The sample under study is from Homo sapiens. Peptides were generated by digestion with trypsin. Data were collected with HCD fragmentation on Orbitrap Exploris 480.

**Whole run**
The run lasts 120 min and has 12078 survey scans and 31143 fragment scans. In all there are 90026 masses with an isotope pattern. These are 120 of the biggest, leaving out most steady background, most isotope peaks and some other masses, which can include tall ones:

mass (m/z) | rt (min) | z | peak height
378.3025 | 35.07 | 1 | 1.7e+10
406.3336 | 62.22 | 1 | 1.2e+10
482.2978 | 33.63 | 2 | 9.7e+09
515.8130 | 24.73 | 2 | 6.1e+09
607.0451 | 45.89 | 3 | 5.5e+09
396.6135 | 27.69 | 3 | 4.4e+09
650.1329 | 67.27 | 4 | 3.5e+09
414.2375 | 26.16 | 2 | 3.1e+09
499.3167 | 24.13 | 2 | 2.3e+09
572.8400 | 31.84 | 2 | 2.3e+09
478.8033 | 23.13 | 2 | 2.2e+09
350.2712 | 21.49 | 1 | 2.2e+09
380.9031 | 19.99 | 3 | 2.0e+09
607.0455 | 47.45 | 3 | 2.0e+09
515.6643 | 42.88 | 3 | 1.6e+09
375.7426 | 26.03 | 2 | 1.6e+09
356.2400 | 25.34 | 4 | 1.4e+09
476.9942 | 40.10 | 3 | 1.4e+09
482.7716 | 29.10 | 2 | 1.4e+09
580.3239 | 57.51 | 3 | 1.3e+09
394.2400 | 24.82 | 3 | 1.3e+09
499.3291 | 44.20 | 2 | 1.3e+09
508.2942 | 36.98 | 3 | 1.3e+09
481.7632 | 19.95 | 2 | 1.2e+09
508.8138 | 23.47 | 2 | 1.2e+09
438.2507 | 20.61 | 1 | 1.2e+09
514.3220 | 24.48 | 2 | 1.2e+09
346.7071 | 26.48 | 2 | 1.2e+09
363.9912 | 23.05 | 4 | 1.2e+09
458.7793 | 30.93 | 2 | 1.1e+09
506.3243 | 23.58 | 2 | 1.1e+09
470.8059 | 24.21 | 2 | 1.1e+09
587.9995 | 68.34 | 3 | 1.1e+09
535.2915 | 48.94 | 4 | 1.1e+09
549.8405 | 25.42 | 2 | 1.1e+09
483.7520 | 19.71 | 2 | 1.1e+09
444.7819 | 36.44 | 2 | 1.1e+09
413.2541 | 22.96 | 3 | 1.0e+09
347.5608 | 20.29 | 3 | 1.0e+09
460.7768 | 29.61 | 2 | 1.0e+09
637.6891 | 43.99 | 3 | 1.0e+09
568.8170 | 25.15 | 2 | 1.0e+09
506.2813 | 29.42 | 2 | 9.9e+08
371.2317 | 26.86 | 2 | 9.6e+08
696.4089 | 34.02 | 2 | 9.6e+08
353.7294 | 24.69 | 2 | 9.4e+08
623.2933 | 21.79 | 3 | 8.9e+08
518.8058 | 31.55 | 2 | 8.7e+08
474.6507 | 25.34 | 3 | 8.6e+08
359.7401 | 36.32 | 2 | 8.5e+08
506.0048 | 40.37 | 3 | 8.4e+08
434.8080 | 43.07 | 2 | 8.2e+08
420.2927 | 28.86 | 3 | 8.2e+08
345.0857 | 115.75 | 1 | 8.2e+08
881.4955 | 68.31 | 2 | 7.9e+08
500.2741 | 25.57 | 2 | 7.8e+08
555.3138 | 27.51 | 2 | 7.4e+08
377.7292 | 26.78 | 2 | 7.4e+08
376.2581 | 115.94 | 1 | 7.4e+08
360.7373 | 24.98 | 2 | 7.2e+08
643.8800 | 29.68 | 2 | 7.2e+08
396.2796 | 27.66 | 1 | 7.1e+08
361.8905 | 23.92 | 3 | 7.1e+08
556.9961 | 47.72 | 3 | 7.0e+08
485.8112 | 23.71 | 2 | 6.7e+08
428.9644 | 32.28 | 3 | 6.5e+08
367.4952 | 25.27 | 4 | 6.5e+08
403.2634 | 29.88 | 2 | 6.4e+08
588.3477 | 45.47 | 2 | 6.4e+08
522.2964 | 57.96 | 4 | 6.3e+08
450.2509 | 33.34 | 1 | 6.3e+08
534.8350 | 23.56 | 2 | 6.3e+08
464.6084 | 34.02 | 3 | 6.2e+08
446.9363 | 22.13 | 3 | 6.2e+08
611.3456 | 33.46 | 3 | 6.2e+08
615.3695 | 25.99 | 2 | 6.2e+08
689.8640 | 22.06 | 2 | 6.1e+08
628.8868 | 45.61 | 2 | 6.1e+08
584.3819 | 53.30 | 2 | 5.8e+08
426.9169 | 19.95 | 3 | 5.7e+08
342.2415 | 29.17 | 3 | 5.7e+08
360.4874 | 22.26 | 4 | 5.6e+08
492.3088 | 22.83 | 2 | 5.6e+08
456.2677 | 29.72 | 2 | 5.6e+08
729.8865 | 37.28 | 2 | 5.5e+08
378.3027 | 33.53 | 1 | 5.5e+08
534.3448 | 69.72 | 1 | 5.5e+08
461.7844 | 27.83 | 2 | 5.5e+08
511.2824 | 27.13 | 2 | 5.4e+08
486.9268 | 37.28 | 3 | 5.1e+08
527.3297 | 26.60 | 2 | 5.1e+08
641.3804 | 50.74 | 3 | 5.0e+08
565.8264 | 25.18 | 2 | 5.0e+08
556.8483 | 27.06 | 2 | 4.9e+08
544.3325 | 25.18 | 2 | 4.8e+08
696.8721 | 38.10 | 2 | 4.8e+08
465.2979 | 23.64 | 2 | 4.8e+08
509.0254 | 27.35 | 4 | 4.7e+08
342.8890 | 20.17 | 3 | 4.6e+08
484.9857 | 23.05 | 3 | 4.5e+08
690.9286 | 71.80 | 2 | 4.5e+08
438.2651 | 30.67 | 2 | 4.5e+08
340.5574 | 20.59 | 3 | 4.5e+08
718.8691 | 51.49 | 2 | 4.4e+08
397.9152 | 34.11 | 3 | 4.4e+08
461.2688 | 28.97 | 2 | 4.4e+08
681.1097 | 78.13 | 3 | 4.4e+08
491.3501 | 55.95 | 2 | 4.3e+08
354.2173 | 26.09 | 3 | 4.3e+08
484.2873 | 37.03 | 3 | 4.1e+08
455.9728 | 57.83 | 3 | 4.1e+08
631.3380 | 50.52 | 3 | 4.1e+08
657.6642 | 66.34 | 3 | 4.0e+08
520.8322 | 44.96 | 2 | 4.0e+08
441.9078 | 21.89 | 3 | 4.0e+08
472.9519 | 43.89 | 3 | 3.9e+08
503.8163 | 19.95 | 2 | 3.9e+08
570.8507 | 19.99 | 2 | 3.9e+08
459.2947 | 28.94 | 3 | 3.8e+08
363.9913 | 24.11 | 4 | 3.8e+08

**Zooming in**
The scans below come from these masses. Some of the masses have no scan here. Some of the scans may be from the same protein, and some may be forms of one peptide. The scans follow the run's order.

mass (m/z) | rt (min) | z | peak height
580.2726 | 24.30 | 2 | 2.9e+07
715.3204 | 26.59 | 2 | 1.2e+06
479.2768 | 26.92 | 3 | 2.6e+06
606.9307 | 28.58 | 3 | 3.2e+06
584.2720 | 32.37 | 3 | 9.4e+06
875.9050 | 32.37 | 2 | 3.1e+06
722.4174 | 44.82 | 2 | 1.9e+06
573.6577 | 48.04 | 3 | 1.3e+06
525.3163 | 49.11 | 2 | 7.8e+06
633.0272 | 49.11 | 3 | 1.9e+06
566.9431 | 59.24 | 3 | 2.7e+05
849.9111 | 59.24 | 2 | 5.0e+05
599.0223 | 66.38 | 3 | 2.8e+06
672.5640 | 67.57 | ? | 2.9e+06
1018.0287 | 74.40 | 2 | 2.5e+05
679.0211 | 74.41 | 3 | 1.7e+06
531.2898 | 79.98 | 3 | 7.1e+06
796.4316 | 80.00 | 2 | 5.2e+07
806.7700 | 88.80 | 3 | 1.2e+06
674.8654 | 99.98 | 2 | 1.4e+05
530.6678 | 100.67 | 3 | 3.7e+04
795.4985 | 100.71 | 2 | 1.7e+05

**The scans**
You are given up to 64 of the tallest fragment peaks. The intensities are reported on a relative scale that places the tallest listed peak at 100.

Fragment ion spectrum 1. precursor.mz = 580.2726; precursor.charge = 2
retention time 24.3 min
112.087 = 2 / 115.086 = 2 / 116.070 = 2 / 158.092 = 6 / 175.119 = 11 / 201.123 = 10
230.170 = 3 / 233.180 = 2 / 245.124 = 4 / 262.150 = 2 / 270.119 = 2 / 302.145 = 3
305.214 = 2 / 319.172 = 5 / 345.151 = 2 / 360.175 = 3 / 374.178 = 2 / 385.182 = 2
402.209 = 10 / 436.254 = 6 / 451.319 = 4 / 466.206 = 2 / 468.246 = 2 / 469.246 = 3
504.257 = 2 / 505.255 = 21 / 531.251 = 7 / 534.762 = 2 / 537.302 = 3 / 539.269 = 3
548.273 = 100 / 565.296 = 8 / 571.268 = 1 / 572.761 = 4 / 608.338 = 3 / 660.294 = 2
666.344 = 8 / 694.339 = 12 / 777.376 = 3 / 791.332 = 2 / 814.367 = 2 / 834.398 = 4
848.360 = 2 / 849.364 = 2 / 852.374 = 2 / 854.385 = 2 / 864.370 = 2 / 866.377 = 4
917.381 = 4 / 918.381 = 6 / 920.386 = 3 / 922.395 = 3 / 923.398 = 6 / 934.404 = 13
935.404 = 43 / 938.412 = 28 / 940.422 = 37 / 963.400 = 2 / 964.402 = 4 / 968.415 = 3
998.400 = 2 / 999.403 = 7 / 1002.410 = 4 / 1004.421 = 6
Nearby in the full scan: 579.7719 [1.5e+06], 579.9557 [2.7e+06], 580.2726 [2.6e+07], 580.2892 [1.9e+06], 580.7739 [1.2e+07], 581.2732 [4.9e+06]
Ranking: {"(tmtpro)-MEEM(ox)GSR": "high, 99%"}
Peaks accounted for: Imm-R-NH3 at 112.087, y1-NH3 at 158.092, y1 at 175.119, y2-NH3 at 245.124, y2 at 262.150, y3-NH3 at 302.145, intact tag at 305.214, y3 at 319.172, y4-CH4SO at 402.209, b1 at 436.254, y4 at 466.206, y5-CH4SO at 531.251, a2 at 537.302, precursor-CH4SO 2+ at 548.273, b2 at 565.296, precursor-H2O 2+ at 571.268, y6-CH4SO at 660.294, a3 at 666.344, b3 at 694.339, b4-CH4SO at 777.376, b5-CH4SO at 834.398

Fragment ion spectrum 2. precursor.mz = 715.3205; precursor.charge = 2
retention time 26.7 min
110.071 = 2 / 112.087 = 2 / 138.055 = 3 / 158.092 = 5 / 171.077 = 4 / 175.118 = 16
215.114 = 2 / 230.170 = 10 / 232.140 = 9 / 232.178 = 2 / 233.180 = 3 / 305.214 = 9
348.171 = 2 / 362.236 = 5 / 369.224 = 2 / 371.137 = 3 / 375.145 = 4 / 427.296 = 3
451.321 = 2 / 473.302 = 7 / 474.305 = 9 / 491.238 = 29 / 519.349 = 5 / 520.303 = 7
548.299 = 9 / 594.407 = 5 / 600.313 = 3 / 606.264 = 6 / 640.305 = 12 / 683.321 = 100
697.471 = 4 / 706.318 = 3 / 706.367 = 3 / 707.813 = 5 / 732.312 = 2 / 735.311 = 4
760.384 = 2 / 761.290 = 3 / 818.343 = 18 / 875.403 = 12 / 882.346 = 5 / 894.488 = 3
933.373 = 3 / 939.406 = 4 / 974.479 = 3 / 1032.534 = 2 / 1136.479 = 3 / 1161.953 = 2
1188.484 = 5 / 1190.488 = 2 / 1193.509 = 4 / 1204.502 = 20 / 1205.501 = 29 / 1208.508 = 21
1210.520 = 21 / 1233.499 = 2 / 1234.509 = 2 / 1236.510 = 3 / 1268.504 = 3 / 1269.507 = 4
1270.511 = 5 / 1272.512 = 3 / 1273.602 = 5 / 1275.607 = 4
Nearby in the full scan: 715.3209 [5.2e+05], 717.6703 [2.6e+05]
Ranking: {"(tmtpro)-GADM(ox)EDVC(cam)GR": "high, 99%"}
Peaks accounted for: Imm-R-NH3 at 112.087, y1-NH3 at 158.092, y1 at 175.118, y2-NH3 at 215.114, y2 at 232.140, intact tag at 305.214, b1 at 362.236, y3-NH3 at 375.145, y4 at 491.238, a3 at 520.303, b3 at 548.299, y5 at 606.264, precursor-CH4SO 2+ at 683.321, precursor-H2O 2+ at 706.318, y6 at 735.311, y7-CH4SO at 818.343, b6-CH4SO at 875.403, y7 at 882.346, y8-CH4SO at 933.373, b6 at 939.406, b7-CH4SO at 974.479

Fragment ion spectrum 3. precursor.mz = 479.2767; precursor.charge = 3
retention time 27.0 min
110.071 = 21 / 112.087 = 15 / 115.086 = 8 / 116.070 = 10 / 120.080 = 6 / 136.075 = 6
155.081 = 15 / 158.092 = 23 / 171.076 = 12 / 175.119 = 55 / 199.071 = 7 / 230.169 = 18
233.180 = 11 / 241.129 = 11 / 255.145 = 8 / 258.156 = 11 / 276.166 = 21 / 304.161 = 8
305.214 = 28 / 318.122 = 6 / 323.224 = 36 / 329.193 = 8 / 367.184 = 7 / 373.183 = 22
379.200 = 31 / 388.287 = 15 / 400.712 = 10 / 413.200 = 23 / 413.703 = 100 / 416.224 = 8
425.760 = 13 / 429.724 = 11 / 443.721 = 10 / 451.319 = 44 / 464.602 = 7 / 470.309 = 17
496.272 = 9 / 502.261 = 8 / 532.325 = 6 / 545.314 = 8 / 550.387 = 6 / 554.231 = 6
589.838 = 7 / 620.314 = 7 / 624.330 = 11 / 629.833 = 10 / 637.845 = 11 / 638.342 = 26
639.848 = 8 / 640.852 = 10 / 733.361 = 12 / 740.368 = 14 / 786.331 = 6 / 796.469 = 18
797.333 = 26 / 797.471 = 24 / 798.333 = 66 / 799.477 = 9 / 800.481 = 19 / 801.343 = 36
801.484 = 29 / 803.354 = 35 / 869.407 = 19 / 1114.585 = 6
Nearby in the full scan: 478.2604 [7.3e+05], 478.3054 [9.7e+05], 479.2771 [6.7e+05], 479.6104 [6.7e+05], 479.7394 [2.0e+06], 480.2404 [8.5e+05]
Ranking: {"TRDRLDEVK(tmtpro)": "high, 99%"}
Peaks accounted for: Imm-R-NH3 at 112.087, b2-NH3 at 241.129, b2 at 258.156, intact tag at 305.214, b3 at 373.183, b6 2+ at 379.200, b7 2+ at 443.721, y1 at 451.319, y6 2+ at 532.325, y2 at 550.387, y7 2+ at 589.838, b6-NH3 at 740.368, b7-NH3 at 869.407

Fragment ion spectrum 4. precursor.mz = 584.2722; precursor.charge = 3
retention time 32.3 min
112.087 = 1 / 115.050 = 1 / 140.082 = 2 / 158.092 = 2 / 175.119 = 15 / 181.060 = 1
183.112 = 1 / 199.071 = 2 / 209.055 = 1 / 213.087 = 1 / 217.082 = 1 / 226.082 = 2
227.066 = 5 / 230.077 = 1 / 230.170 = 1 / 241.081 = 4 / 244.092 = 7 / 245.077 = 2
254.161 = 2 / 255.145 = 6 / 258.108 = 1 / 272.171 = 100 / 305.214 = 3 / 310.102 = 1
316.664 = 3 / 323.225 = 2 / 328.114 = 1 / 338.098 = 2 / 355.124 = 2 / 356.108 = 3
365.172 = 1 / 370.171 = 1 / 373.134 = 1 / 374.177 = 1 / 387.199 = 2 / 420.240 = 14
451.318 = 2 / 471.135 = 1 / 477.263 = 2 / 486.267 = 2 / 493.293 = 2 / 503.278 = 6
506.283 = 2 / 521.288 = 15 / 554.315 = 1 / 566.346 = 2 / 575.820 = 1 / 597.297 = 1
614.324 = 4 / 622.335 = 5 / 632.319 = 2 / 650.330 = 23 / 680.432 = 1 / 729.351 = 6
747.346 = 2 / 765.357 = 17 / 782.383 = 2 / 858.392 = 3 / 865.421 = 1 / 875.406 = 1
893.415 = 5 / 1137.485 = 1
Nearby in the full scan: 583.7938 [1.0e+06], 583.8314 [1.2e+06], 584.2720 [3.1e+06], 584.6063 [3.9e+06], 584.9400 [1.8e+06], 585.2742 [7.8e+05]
Ranking: {"(tmtpro)-DTEDQEDQVDPR": "high, 99%"}
Peaks accounted for: Imm-R-NH3 at 112.087, y1-NH3 at 158.092, y1 at 175.119, int. DP at 213.087, int. ED-CO at 217.082, int. ED-H2O at 227.066, int. DQ at 244.092, int. ED at 245.077, y2-H2O at 254.161, y2-NH3 at 255.145, int. QE at 258.108, y2 at 272.171, intact tag at 305.214, int. EDQ-H2O at 355.124, y3-NH3 at 370.171, int. EDQ at 373.134, y3 at 387.199, b1 at 420.240, y4 at 486.267, a2 at 493.293, b2-H2O at 503.278, b2 at 521.288, y5-NH3 at 597.297, y5 at 614.324, a3 at 622.335, b3-H2O at 632.319, b3 at 650.330, y6 at 729.351, b4-H2O at 747.346, b4 at 765.357, y7 at 858.392, a5 at 865.421, b5-H2O at 875.406, b5 at 893.415, b7 at 1137.485

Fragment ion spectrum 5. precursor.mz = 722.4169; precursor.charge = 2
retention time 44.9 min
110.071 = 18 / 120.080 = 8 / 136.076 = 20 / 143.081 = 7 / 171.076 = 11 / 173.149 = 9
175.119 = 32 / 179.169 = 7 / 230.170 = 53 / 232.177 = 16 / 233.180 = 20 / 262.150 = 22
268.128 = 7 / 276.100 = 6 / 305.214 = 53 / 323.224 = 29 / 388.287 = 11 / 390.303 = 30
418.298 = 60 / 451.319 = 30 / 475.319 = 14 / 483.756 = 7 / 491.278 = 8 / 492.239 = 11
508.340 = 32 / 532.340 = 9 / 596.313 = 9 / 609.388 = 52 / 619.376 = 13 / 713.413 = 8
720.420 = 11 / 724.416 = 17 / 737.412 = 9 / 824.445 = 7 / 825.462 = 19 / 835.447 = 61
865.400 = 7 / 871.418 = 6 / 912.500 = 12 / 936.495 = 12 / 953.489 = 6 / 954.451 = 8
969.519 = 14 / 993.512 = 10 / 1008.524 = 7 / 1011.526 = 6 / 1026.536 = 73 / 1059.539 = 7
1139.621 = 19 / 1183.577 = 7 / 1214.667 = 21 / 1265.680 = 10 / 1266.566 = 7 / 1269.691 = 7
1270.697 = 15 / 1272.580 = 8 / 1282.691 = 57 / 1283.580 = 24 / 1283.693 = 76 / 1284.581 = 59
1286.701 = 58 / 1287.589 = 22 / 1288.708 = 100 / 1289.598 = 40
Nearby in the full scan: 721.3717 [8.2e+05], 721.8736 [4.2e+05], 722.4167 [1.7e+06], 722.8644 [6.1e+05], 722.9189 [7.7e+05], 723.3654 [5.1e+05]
Ranking: {"(tmtpro)-IGGSTDTGK(tmtpro)": "high, 99%"}
Peaks accounted for: intact tag at 305.214, a1 at 390.303, b1 at 418.298, y1 at 451.319, b2 at 475.319, y2 at 508.340, b3 at 532.340, y3 at 609.388, b4 at 619.376, precursor-H2O 2+ at 713.413, b5 at 720.420, y4 at 724.416, y5 at 825.462, b6 at 835.447, y6 at 912.500, b7 at 936.495, y7 at 969.519, b8 at 993.512, y8-H2O at 1008.524, y8 at 1026.536

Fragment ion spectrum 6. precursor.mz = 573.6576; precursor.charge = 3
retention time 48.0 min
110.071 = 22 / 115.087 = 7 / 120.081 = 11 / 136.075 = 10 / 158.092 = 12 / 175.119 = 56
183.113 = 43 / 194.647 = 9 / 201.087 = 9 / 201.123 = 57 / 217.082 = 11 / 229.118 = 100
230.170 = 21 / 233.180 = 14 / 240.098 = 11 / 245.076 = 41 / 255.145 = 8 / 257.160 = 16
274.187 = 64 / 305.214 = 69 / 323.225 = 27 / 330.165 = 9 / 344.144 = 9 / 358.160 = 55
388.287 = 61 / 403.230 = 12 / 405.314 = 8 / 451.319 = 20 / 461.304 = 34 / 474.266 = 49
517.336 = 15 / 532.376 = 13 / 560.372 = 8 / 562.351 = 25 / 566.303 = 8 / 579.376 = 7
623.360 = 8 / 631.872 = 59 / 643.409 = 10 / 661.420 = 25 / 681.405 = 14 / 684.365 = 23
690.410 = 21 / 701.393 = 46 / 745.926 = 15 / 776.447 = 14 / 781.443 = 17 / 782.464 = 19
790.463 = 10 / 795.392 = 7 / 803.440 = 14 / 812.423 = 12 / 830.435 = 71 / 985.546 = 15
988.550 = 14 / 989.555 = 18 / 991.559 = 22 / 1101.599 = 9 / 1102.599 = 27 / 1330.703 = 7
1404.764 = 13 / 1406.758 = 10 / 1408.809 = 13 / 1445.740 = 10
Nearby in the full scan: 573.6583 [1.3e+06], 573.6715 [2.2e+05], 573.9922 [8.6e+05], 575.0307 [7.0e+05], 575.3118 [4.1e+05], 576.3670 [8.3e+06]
Ranking: {"LDEVK(tmtpro)EQVAEVR": "high, 99%"}
Peaks accounted for: y1-NH3 at 158.092, y1 at 175.119, int. AE at 201.087, a2 at 201.123, int. DE-CO at 217.082, b2 at 229.118, int. DE at 245.076, y2-NH3 at 257.160, y2 at 274.187, intact tag at 305.214, a3 at 330.165, int. DEV at 344.144, b3 at 358.160, y3 at 403.230, y4 at 474.266, int. VK(tmtpro) at 532.376, int. K(tmtpro)E at 562.351, y8 2+ at 631.872, int. EVK(tmtpro)-H2O at 643.409, int. EVK(tmtpro) at 661.420, y9 2+ at 681.405, y6-NH3 at 684.365, int. K(tmtpro)EQ at 690.410, y6 at 701.393, y10 2+ at 745.926, int. DEVK(tmtpro) at 776.447, int. EVK(tmtpro)E at 790.463, y11 2+ at 803.440, y7-H2O at 812.423, y7 at 830.435

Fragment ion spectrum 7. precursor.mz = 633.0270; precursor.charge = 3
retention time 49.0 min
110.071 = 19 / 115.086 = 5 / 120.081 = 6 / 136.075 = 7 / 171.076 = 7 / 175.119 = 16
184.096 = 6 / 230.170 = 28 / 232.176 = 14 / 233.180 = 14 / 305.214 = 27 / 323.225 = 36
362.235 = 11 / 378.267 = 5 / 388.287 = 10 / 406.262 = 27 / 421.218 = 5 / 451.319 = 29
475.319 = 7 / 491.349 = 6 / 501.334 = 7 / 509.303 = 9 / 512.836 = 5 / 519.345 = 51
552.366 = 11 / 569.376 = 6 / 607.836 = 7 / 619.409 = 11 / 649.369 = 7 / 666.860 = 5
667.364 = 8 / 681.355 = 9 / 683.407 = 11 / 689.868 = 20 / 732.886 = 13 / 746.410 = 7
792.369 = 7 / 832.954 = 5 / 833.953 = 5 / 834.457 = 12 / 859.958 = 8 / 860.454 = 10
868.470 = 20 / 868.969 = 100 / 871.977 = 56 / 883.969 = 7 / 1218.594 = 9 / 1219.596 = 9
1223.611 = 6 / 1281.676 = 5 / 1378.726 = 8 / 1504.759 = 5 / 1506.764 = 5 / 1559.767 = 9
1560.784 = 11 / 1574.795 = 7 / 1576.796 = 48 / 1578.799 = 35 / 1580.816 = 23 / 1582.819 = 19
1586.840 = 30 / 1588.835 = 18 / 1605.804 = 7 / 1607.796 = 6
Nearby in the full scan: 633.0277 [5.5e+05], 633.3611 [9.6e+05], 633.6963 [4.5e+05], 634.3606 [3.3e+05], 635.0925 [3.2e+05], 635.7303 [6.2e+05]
Ranking: {"(tmtpro)-TLPPSREEMTK(tmtpro)": "high, 99%"}
Peaks accounted for: intact tag at 305.214, a1 at 378.267, b1 at 406.262, y1 at 451.319, a2 at 491.349, b2-H2O at 501.334, b2 at 519.345, y2 at 552.366, b8 2+ at 607.836, y9-NH3 2+ at 681.355, y3 at 683.407, y9 2+ at 689.868, y10 2+ at 746.410, y8 at 1281.676, y9 at 1378.726

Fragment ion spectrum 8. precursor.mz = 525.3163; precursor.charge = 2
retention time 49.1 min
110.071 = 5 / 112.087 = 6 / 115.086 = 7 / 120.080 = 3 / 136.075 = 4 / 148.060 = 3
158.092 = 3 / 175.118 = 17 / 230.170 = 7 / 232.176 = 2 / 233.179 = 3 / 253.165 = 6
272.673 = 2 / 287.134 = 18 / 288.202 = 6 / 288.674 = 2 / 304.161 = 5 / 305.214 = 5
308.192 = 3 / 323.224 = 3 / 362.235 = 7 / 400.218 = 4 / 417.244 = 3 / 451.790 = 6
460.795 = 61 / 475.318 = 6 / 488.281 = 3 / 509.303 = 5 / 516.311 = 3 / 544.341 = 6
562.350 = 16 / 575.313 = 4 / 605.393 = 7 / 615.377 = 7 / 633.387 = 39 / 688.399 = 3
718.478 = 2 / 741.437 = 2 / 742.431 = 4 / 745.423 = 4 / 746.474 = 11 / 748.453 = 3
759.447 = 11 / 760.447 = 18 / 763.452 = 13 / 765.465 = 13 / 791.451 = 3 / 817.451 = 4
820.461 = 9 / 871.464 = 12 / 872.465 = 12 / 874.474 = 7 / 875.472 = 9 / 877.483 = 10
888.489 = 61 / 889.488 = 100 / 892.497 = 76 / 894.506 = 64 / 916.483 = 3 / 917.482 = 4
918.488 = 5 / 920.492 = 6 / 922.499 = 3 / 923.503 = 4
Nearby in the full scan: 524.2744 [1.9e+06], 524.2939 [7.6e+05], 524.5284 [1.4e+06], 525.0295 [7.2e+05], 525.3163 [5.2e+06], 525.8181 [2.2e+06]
Ranking: {"(tmtpro)-GLSAIRE": "high, 99%"}
Peaks accounted for: Imm-R-NH3 at 112.087, y1 at 148.060, y2-NH3 at 287.134, y2 at 304.161, intact tag at 305.214, b1 at 362.235, y3-NH3 at 400.218, y3 at 417.244, b6 2+ at 451.790, b2 at 475.318, y4 at 488.281, precursor-H2O 2+ at 516.311, b3-H2O at 544.341, b3 at 562.350, y5 at 575.313, a4 at 605.393, b4-H2O at 615.377, b4 at 633.387, y6 at 688.399, a5 at 718.478, b5 at 746.474

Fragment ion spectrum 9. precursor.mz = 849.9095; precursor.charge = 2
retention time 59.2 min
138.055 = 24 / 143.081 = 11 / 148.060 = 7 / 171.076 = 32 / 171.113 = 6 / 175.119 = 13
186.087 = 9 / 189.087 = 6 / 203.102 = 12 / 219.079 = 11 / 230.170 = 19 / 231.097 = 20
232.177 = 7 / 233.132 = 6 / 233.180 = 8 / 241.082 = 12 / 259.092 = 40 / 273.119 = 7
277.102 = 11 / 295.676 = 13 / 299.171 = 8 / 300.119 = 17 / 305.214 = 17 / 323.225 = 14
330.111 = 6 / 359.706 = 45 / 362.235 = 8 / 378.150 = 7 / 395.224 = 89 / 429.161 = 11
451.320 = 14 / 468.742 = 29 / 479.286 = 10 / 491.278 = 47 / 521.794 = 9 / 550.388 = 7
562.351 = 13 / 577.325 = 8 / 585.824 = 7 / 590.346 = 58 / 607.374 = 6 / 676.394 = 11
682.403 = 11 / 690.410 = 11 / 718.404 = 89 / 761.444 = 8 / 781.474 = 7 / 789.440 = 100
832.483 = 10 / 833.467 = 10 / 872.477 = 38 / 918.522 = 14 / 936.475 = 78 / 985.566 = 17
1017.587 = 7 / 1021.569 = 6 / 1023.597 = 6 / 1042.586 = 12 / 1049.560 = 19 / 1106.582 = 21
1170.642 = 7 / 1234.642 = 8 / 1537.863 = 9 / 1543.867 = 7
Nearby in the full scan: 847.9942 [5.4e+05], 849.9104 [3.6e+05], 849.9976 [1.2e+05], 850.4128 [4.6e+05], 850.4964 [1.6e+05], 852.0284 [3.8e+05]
Ranking: {"(tmtpro)-GEVQAM(ox)LGQSTEE": "high, 99%"}
Peaks accounted for: y1 at 148.060, int. ST-H2O at 171.076, int. LG at 171.113, int. GQ at 186.087, int. ST at 189.087, int. TE-CO at 203.102, int. AM(ox) at 219.079, int. TE at 231.097, y2-H2O at 259.092, int. GQS at 273.119, y2 at 277.102, int. VQA at 299.171, intact tag at 305.214, b1 at 362.235, y3 at 378.150, b2 at 491.278, a3 at 562.351, b3 at 590.346, a4 at 690.410, b4 at 718.404, a5 at 761.444, b5 at 789.440, b6-CH4SO at 872.477, b6 at 936.475, b7-CH4SO at 985.566, a7 at 1021.569, b8-CH4SO at 1042.586, b7 at 1049.560, b8 at 1106.582, b9-CH4SO at 1170.642, b9 at 1234.642

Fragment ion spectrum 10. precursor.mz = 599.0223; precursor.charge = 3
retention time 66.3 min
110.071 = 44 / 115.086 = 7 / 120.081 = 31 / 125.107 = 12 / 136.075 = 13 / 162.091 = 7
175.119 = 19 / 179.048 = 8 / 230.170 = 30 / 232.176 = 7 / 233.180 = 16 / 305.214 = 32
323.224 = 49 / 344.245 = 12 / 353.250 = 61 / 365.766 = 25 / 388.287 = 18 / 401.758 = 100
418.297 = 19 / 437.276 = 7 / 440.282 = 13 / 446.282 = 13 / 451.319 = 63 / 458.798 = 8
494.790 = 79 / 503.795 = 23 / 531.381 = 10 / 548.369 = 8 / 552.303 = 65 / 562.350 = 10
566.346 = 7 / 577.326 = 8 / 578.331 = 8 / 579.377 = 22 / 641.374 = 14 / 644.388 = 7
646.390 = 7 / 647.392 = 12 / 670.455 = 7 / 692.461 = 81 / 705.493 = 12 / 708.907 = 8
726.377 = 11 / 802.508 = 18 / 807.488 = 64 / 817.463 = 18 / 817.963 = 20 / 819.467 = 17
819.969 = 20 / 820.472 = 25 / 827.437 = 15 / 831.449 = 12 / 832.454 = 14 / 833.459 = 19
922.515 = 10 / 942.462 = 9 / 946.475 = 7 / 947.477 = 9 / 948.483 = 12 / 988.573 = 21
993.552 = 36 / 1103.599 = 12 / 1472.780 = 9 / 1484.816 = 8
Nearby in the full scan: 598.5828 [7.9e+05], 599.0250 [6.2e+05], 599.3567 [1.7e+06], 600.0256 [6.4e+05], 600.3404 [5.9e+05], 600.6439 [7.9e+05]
Ranking: {"(tmtpro)-LLRDADDLQK(tmtpro)": "high, 99%"}
Peaks accounted for: intact tag at 305.214, b3 2+ at 344.245, b4 2+ at 401.758, b1 at 418.297, b5 2+ at 437.276, y1 at 451.319, b6 2+ at 494.790, b2 at 531.381, b7 2+ at 552.303, y2-NH3 at 562.350, y2 at 579.377, b3-NH3 at 670.455, y3 at 692.461, b4 at 802.508, y4 at 807.488, y5 at 922.515, b6 at 988.573, y6 at 993.552, b7 at 1103.599

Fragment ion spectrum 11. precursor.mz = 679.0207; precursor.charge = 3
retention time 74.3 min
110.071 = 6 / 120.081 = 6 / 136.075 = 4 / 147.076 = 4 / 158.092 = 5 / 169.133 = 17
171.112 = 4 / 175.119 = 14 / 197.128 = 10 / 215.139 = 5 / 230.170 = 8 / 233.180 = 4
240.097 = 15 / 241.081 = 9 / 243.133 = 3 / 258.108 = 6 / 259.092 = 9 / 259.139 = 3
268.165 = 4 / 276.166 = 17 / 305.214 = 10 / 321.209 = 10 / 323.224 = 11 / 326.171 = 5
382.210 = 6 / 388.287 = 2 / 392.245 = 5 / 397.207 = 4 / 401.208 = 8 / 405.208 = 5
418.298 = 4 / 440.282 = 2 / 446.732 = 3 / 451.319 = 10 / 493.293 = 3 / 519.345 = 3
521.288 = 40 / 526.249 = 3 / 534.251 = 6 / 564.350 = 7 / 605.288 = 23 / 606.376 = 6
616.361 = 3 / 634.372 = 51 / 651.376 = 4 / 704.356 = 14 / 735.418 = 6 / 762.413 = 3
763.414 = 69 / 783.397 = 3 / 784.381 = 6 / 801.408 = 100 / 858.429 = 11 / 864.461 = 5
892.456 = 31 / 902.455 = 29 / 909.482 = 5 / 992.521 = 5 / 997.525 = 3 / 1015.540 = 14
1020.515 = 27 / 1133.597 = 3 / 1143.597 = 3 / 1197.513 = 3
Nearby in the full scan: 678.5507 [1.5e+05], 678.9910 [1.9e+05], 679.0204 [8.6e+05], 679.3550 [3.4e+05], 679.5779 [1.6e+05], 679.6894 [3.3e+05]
Ranking: {"(tmtpro)-SELEEQLTPVAEETR": "high, 99%"}
Peaks accounted for: y1-NH3 at 158.092, int. PV-CO at 169.133, int. VA at 171.112, y1 at 175.119, int. PV at 197.128, int. LT at 215.139, int. EQ-H2O at 240.097, int. EE-H2O at 241.081, int. EL at 243.133, int. EQ at 258.108, int. EE at 259.092, y2-NH3 at 259.139, int. PVA at 268.165, y2 at 276.166, intact tag at 305.214, b1 at 392.245, int. PVAE at 397.207, y7 2+ at 401.208, y3 at 405.208, a2 at 493.293, b2 at 521.288, int. PVAEE at 526.249, y4 at 534.251, y5 at 605.288, a3 at 606.376, b3-H2O at 616.361, b3 at 634.372, y6 at 704.356, a4 at 735.418, b4 at 763.414, y7-H2O at 783.397, y7-NH3 at 784.381, y7 at 801.408, a5 at 864.461, b5 at 892.456, y8 at 902.455, a6 at 992.521, y9-H2O at 997.525, y9 at 1015.540, b6 at 1020.515, b7 at 1133.597, y10 at 1143.597

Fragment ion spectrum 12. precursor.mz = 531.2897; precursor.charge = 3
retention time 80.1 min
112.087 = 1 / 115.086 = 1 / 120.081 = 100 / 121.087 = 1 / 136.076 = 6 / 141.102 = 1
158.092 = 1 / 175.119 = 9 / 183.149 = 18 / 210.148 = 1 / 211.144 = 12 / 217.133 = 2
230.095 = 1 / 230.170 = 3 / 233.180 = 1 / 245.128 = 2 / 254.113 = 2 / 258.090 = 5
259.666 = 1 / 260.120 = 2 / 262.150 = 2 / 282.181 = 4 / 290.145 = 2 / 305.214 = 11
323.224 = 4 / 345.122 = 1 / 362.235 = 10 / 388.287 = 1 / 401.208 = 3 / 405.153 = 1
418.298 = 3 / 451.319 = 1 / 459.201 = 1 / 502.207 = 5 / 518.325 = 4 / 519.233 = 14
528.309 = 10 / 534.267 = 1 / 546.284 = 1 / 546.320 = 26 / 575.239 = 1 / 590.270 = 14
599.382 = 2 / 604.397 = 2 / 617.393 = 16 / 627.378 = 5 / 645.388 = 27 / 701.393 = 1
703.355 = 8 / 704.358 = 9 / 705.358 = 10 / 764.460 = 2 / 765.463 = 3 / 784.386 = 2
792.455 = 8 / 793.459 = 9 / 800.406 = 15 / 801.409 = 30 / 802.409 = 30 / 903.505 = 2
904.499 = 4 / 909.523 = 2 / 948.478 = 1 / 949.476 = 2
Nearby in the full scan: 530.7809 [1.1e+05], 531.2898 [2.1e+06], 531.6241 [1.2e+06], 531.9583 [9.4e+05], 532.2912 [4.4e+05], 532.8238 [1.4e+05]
Ranking: {"(tmtpro)-GPSVFPLAPC(cam)SR": "high, 99%"}
Peaks accounted for: Imm-R-NH3 at 112.087, Imm-F at 120.081, y1-NH3 at 158.092, y1 at 175.119, int. PL-CO at 183.149, int. PL at 211.144, int. FP-CO at 217.133, int. PC(cam)-CO at 230.095, int. FP at 245.128, int. PC(cam) at 258.090, y4 2+ at 260.120, y2 at 262.150, int. PLA at 282.181, intact tag at 305.214, int. PC(cam)S at 345.122, b1 at 362.235, y3-NH3 at 405.153, y4-NH3 at 502.207, a3 at 518.325, y4 at 519.233, b3-H2O at 528.309, b3 at 546.320, y5 at 590.270, a4 at 617.393, b4-H2O at 627.378, b4 at 645.388, y6 at 703.355, a5 at 764.460, b5 at 792.455, y7 at 800.406

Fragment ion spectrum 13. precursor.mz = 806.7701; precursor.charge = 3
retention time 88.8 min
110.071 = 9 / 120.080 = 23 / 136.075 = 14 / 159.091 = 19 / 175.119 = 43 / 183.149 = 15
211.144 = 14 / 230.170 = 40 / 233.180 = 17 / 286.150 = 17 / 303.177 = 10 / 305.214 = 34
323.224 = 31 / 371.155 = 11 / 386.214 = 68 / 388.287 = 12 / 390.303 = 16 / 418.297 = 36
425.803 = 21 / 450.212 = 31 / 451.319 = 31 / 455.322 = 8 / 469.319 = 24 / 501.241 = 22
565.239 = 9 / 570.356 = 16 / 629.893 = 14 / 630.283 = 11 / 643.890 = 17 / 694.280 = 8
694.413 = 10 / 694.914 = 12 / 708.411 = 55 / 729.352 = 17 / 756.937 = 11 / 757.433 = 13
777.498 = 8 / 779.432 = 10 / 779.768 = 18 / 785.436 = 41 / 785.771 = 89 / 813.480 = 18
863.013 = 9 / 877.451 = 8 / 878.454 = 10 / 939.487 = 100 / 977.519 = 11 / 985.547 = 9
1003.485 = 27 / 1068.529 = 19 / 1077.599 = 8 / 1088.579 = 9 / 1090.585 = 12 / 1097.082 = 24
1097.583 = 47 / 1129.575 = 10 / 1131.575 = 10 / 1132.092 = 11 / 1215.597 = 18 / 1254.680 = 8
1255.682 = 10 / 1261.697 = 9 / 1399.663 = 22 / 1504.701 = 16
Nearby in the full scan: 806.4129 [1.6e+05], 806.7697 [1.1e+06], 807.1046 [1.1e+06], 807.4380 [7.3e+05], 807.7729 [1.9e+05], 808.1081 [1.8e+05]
Ranking: {"(tmtpro)-LK(tmtpro)SW(ox)FEPLVEDM(ox)QR": "fairly high, 90%"}
Peaks accounted for: Imm-F at 120.080, Imm-W at 159.091, y1 at 175.119, y2-NH3 at 286.150, y2 at 303.177, intact tag at 305.214, y3-CH4SO at 386.214, a1 at 390.303, b1 at 418.297, b2 2+ at 425.803, y3 at 450.212, b3 2+ at 469.319, y4-CH4SO at 501.241, y4 at 565.239, b4 2+ at 570.356, y5-CH4SO at 630.283, b5 2+ at 643.890, y5 at 694.280, b6 2+ at 708.411, y6-CH4SO at 729.352, b7 2+ at 756.937, b7 2+ M+1 at 757.433, precursor-CH4SO 3+ at 785.436, precursor-CH4SO 3+ M+1 at 785.771, b8 2+ at 813.480, b9 2+ at 863.013, y8-CH4SO at 939.487, y8 at 1003.485, y9-CH4SO at 1068.529, y10-CH4SO at 1215.597, y12-CH4SO at 1504.701

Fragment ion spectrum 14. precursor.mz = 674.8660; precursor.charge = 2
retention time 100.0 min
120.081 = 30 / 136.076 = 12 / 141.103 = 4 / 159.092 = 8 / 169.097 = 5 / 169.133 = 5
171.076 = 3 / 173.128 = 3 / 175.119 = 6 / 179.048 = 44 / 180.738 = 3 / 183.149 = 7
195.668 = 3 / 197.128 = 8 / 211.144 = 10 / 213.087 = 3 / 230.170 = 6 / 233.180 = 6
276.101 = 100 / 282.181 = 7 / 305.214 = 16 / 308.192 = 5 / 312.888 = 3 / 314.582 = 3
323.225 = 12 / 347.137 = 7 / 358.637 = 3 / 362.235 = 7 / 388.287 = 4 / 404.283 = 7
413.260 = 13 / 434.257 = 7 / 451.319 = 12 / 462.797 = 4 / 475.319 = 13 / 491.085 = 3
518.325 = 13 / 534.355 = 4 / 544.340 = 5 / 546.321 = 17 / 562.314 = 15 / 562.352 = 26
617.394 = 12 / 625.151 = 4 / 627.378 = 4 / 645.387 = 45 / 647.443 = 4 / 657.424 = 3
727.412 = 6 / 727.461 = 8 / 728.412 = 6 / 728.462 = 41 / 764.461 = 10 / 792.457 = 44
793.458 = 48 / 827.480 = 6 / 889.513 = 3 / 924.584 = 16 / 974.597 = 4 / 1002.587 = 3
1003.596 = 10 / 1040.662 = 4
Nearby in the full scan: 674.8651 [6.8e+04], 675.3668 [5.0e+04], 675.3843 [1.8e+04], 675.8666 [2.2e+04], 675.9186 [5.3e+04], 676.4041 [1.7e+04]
Compared with scan 12, this peptide measures about 243.13 Da lighter. Recurring here: scan 12's b1, b3, b4 and b5. Shifted by that mass: scan 12's y4 to 276.101 (y2 here), y5 to 347.137 (y3 here).
Ranking: {"(tmtpro)-GPSVFPLAPC(cam)": "high, 99%"}
Peaks accounted for: Imm-F at 120.081, int. AP-CO at 141.103, int. AP at 169.097, y1 at 179.048, int. PL-CO at 183.149, int. PL at 211.144, y2 at 276.101, int. PLA at 282.181, intact tag at 305.214, y3 at 347.137, b1 at 362.235, a3 at 518.325, b3 at 546.321, a4 at 617.394, b4-H2O at 627.378, b4 at 645.387, a5 at 764.461, b5 at 792.457, b6 at 889.513, a7 at 974.597, b7 at 1002.587

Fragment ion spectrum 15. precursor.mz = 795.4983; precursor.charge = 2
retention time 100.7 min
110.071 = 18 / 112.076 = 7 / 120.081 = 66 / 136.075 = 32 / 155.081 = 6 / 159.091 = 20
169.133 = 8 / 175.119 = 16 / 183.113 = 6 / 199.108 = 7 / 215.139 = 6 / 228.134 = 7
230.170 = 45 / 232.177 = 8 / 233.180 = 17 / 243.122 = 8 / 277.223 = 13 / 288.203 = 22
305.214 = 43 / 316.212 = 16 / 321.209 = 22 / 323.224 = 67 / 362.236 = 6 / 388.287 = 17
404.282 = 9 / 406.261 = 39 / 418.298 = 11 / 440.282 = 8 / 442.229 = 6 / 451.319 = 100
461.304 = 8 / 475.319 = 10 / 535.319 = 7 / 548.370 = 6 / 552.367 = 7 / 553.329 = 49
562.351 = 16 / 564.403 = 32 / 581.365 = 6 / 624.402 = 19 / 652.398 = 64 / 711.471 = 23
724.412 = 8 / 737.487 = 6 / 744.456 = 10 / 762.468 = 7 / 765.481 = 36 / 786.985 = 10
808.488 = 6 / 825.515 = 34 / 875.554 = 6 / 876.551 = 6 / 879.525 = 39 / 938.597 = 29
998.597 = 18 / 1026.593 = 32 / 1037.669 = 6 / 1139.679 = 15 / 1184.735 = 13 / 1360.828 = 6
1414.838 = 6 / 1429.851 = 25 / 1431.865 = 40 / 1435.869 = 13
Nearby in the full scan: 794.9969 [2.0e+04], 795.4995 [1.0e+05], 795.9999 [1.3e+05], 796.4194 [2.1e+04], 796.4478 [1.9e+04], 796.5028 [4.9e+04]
Ranking: {"(tmtpro)-TFVLNFIK(tmtpro)": "high, 99%"}
Peaks accounted for: Imm-F at 120.081, int. LN at 228.134, intact tag at 305.214, b1 at 406.261, y1 at 451.319, b2-H2O at 535.319, b2 at 553.329, y2 at 564.403, a3 at 624.402, b3 at 652.398, y3 at 711.471, a4 at 737.487, b4 at 765.481, precursor-NH3 2+ at 786.985, y4-NH3 at 808.488, y4 at 825.515, b5 at 879.525, y5 at 938.597, a6 at 998.597, b6 at 1026.593, y6 at 1037.669, b7 at 1139.679, y7 at 1184.735

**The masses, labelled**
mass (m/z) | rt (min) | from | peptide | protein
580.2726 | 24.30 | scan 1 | (tmtpro)-MEEM(ox)GSR | APOE
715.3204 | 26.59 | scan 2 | (tmtpro)-GADM(ox)EDVC(cam)GR | APOE
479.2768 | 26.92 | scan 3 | TRDRLDEVK(tmtpro) | APOE
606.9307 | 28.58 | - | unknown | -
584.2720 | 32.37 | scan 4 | (tmtpro)-DTEDQEDQVDPR | PROC
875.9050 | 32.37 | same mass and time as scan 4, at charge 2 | (tmtpro)-DTEDQEDQVDPR | PROC
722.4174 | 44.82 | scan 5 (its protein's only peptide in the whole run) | (tmtpro)-IGGSTDTGK(tmtpro) | STT3A (rests on one peptide)
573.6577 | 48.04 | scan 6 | LDEVK(tmtpro)EQVAEVR | APOE
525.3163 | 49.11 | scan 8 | (tmtpro)-GLSAIRE | APOE
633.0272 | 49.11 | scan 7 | (tmtpro)-TLPPSREEMTK(tmtpro) | IGHG3 (or a close relative)
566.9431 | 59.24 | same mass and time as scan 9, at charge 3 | (tmtpro)-GEVQAM(ox)LGQSTEE | APOE
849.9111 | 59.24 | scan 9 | (tmtpro)-GEVQAM(ox)LGQSTEE | APOE
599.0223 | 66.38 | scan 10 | (tmtpro)-LLRDADDLQK(tmtpro) | APOE
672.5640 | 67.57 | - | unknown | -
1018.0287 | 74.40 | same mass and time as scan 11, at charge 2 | (tmtpro)-SELEEQLTPVAEETR | APOE
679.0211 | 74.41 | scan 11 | (tmtpro)-SELEEQLTPVAEETR | APOE
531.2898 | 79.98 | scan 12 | (tmtpro)-GPSVFPLAPC(cam)SR | IGHG3 (or a close relative)
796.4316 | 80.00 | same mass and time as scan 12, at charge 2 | (tmtpro)-GPSVFPLAPC(cam)SR | IGHG3 (or a close relative)
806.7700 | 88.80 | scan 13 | (tmtpro)-LK(tmtpro)SW(ox)FEPLVEDM(ox)QR | APOE
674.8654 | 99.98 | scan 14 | (tmtpro)-GPSVFPLAPC(cam) | IGHG3 (or a close relative)
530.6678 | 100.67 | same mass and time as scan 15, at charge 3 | (tmtpro)-TFVLNFIK(tmtpro) | PROC
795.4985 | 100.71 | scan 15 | (tmtpro)-TFVLNFIK(tmtpro) | PROC

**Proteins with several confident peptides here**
- Scans 1, 2, 3, 6, 8, 9, 10, 11 and 13: 9 peptides of Apolipoprotein E (APOE, P02649). These scans cover residues 94-108, 123-132, 138-150, 166-175, 191-197, 236-258 and 279-292 of its 317 residues.
- Scans 4 and 15: 2 peptides of Vitamin K-dependent protein C (PROC, P04070). These scans cover residues 200-211 and 357-364 of its 461 residues.
- Scans 7, 12 and 14: 3 peptides of Immunoglobulin heavy constant gamma 3 (IGHG3, P01860). These scans cover residues 5-16 and 280-290 of its 446 residues. Each could also come from a close relative.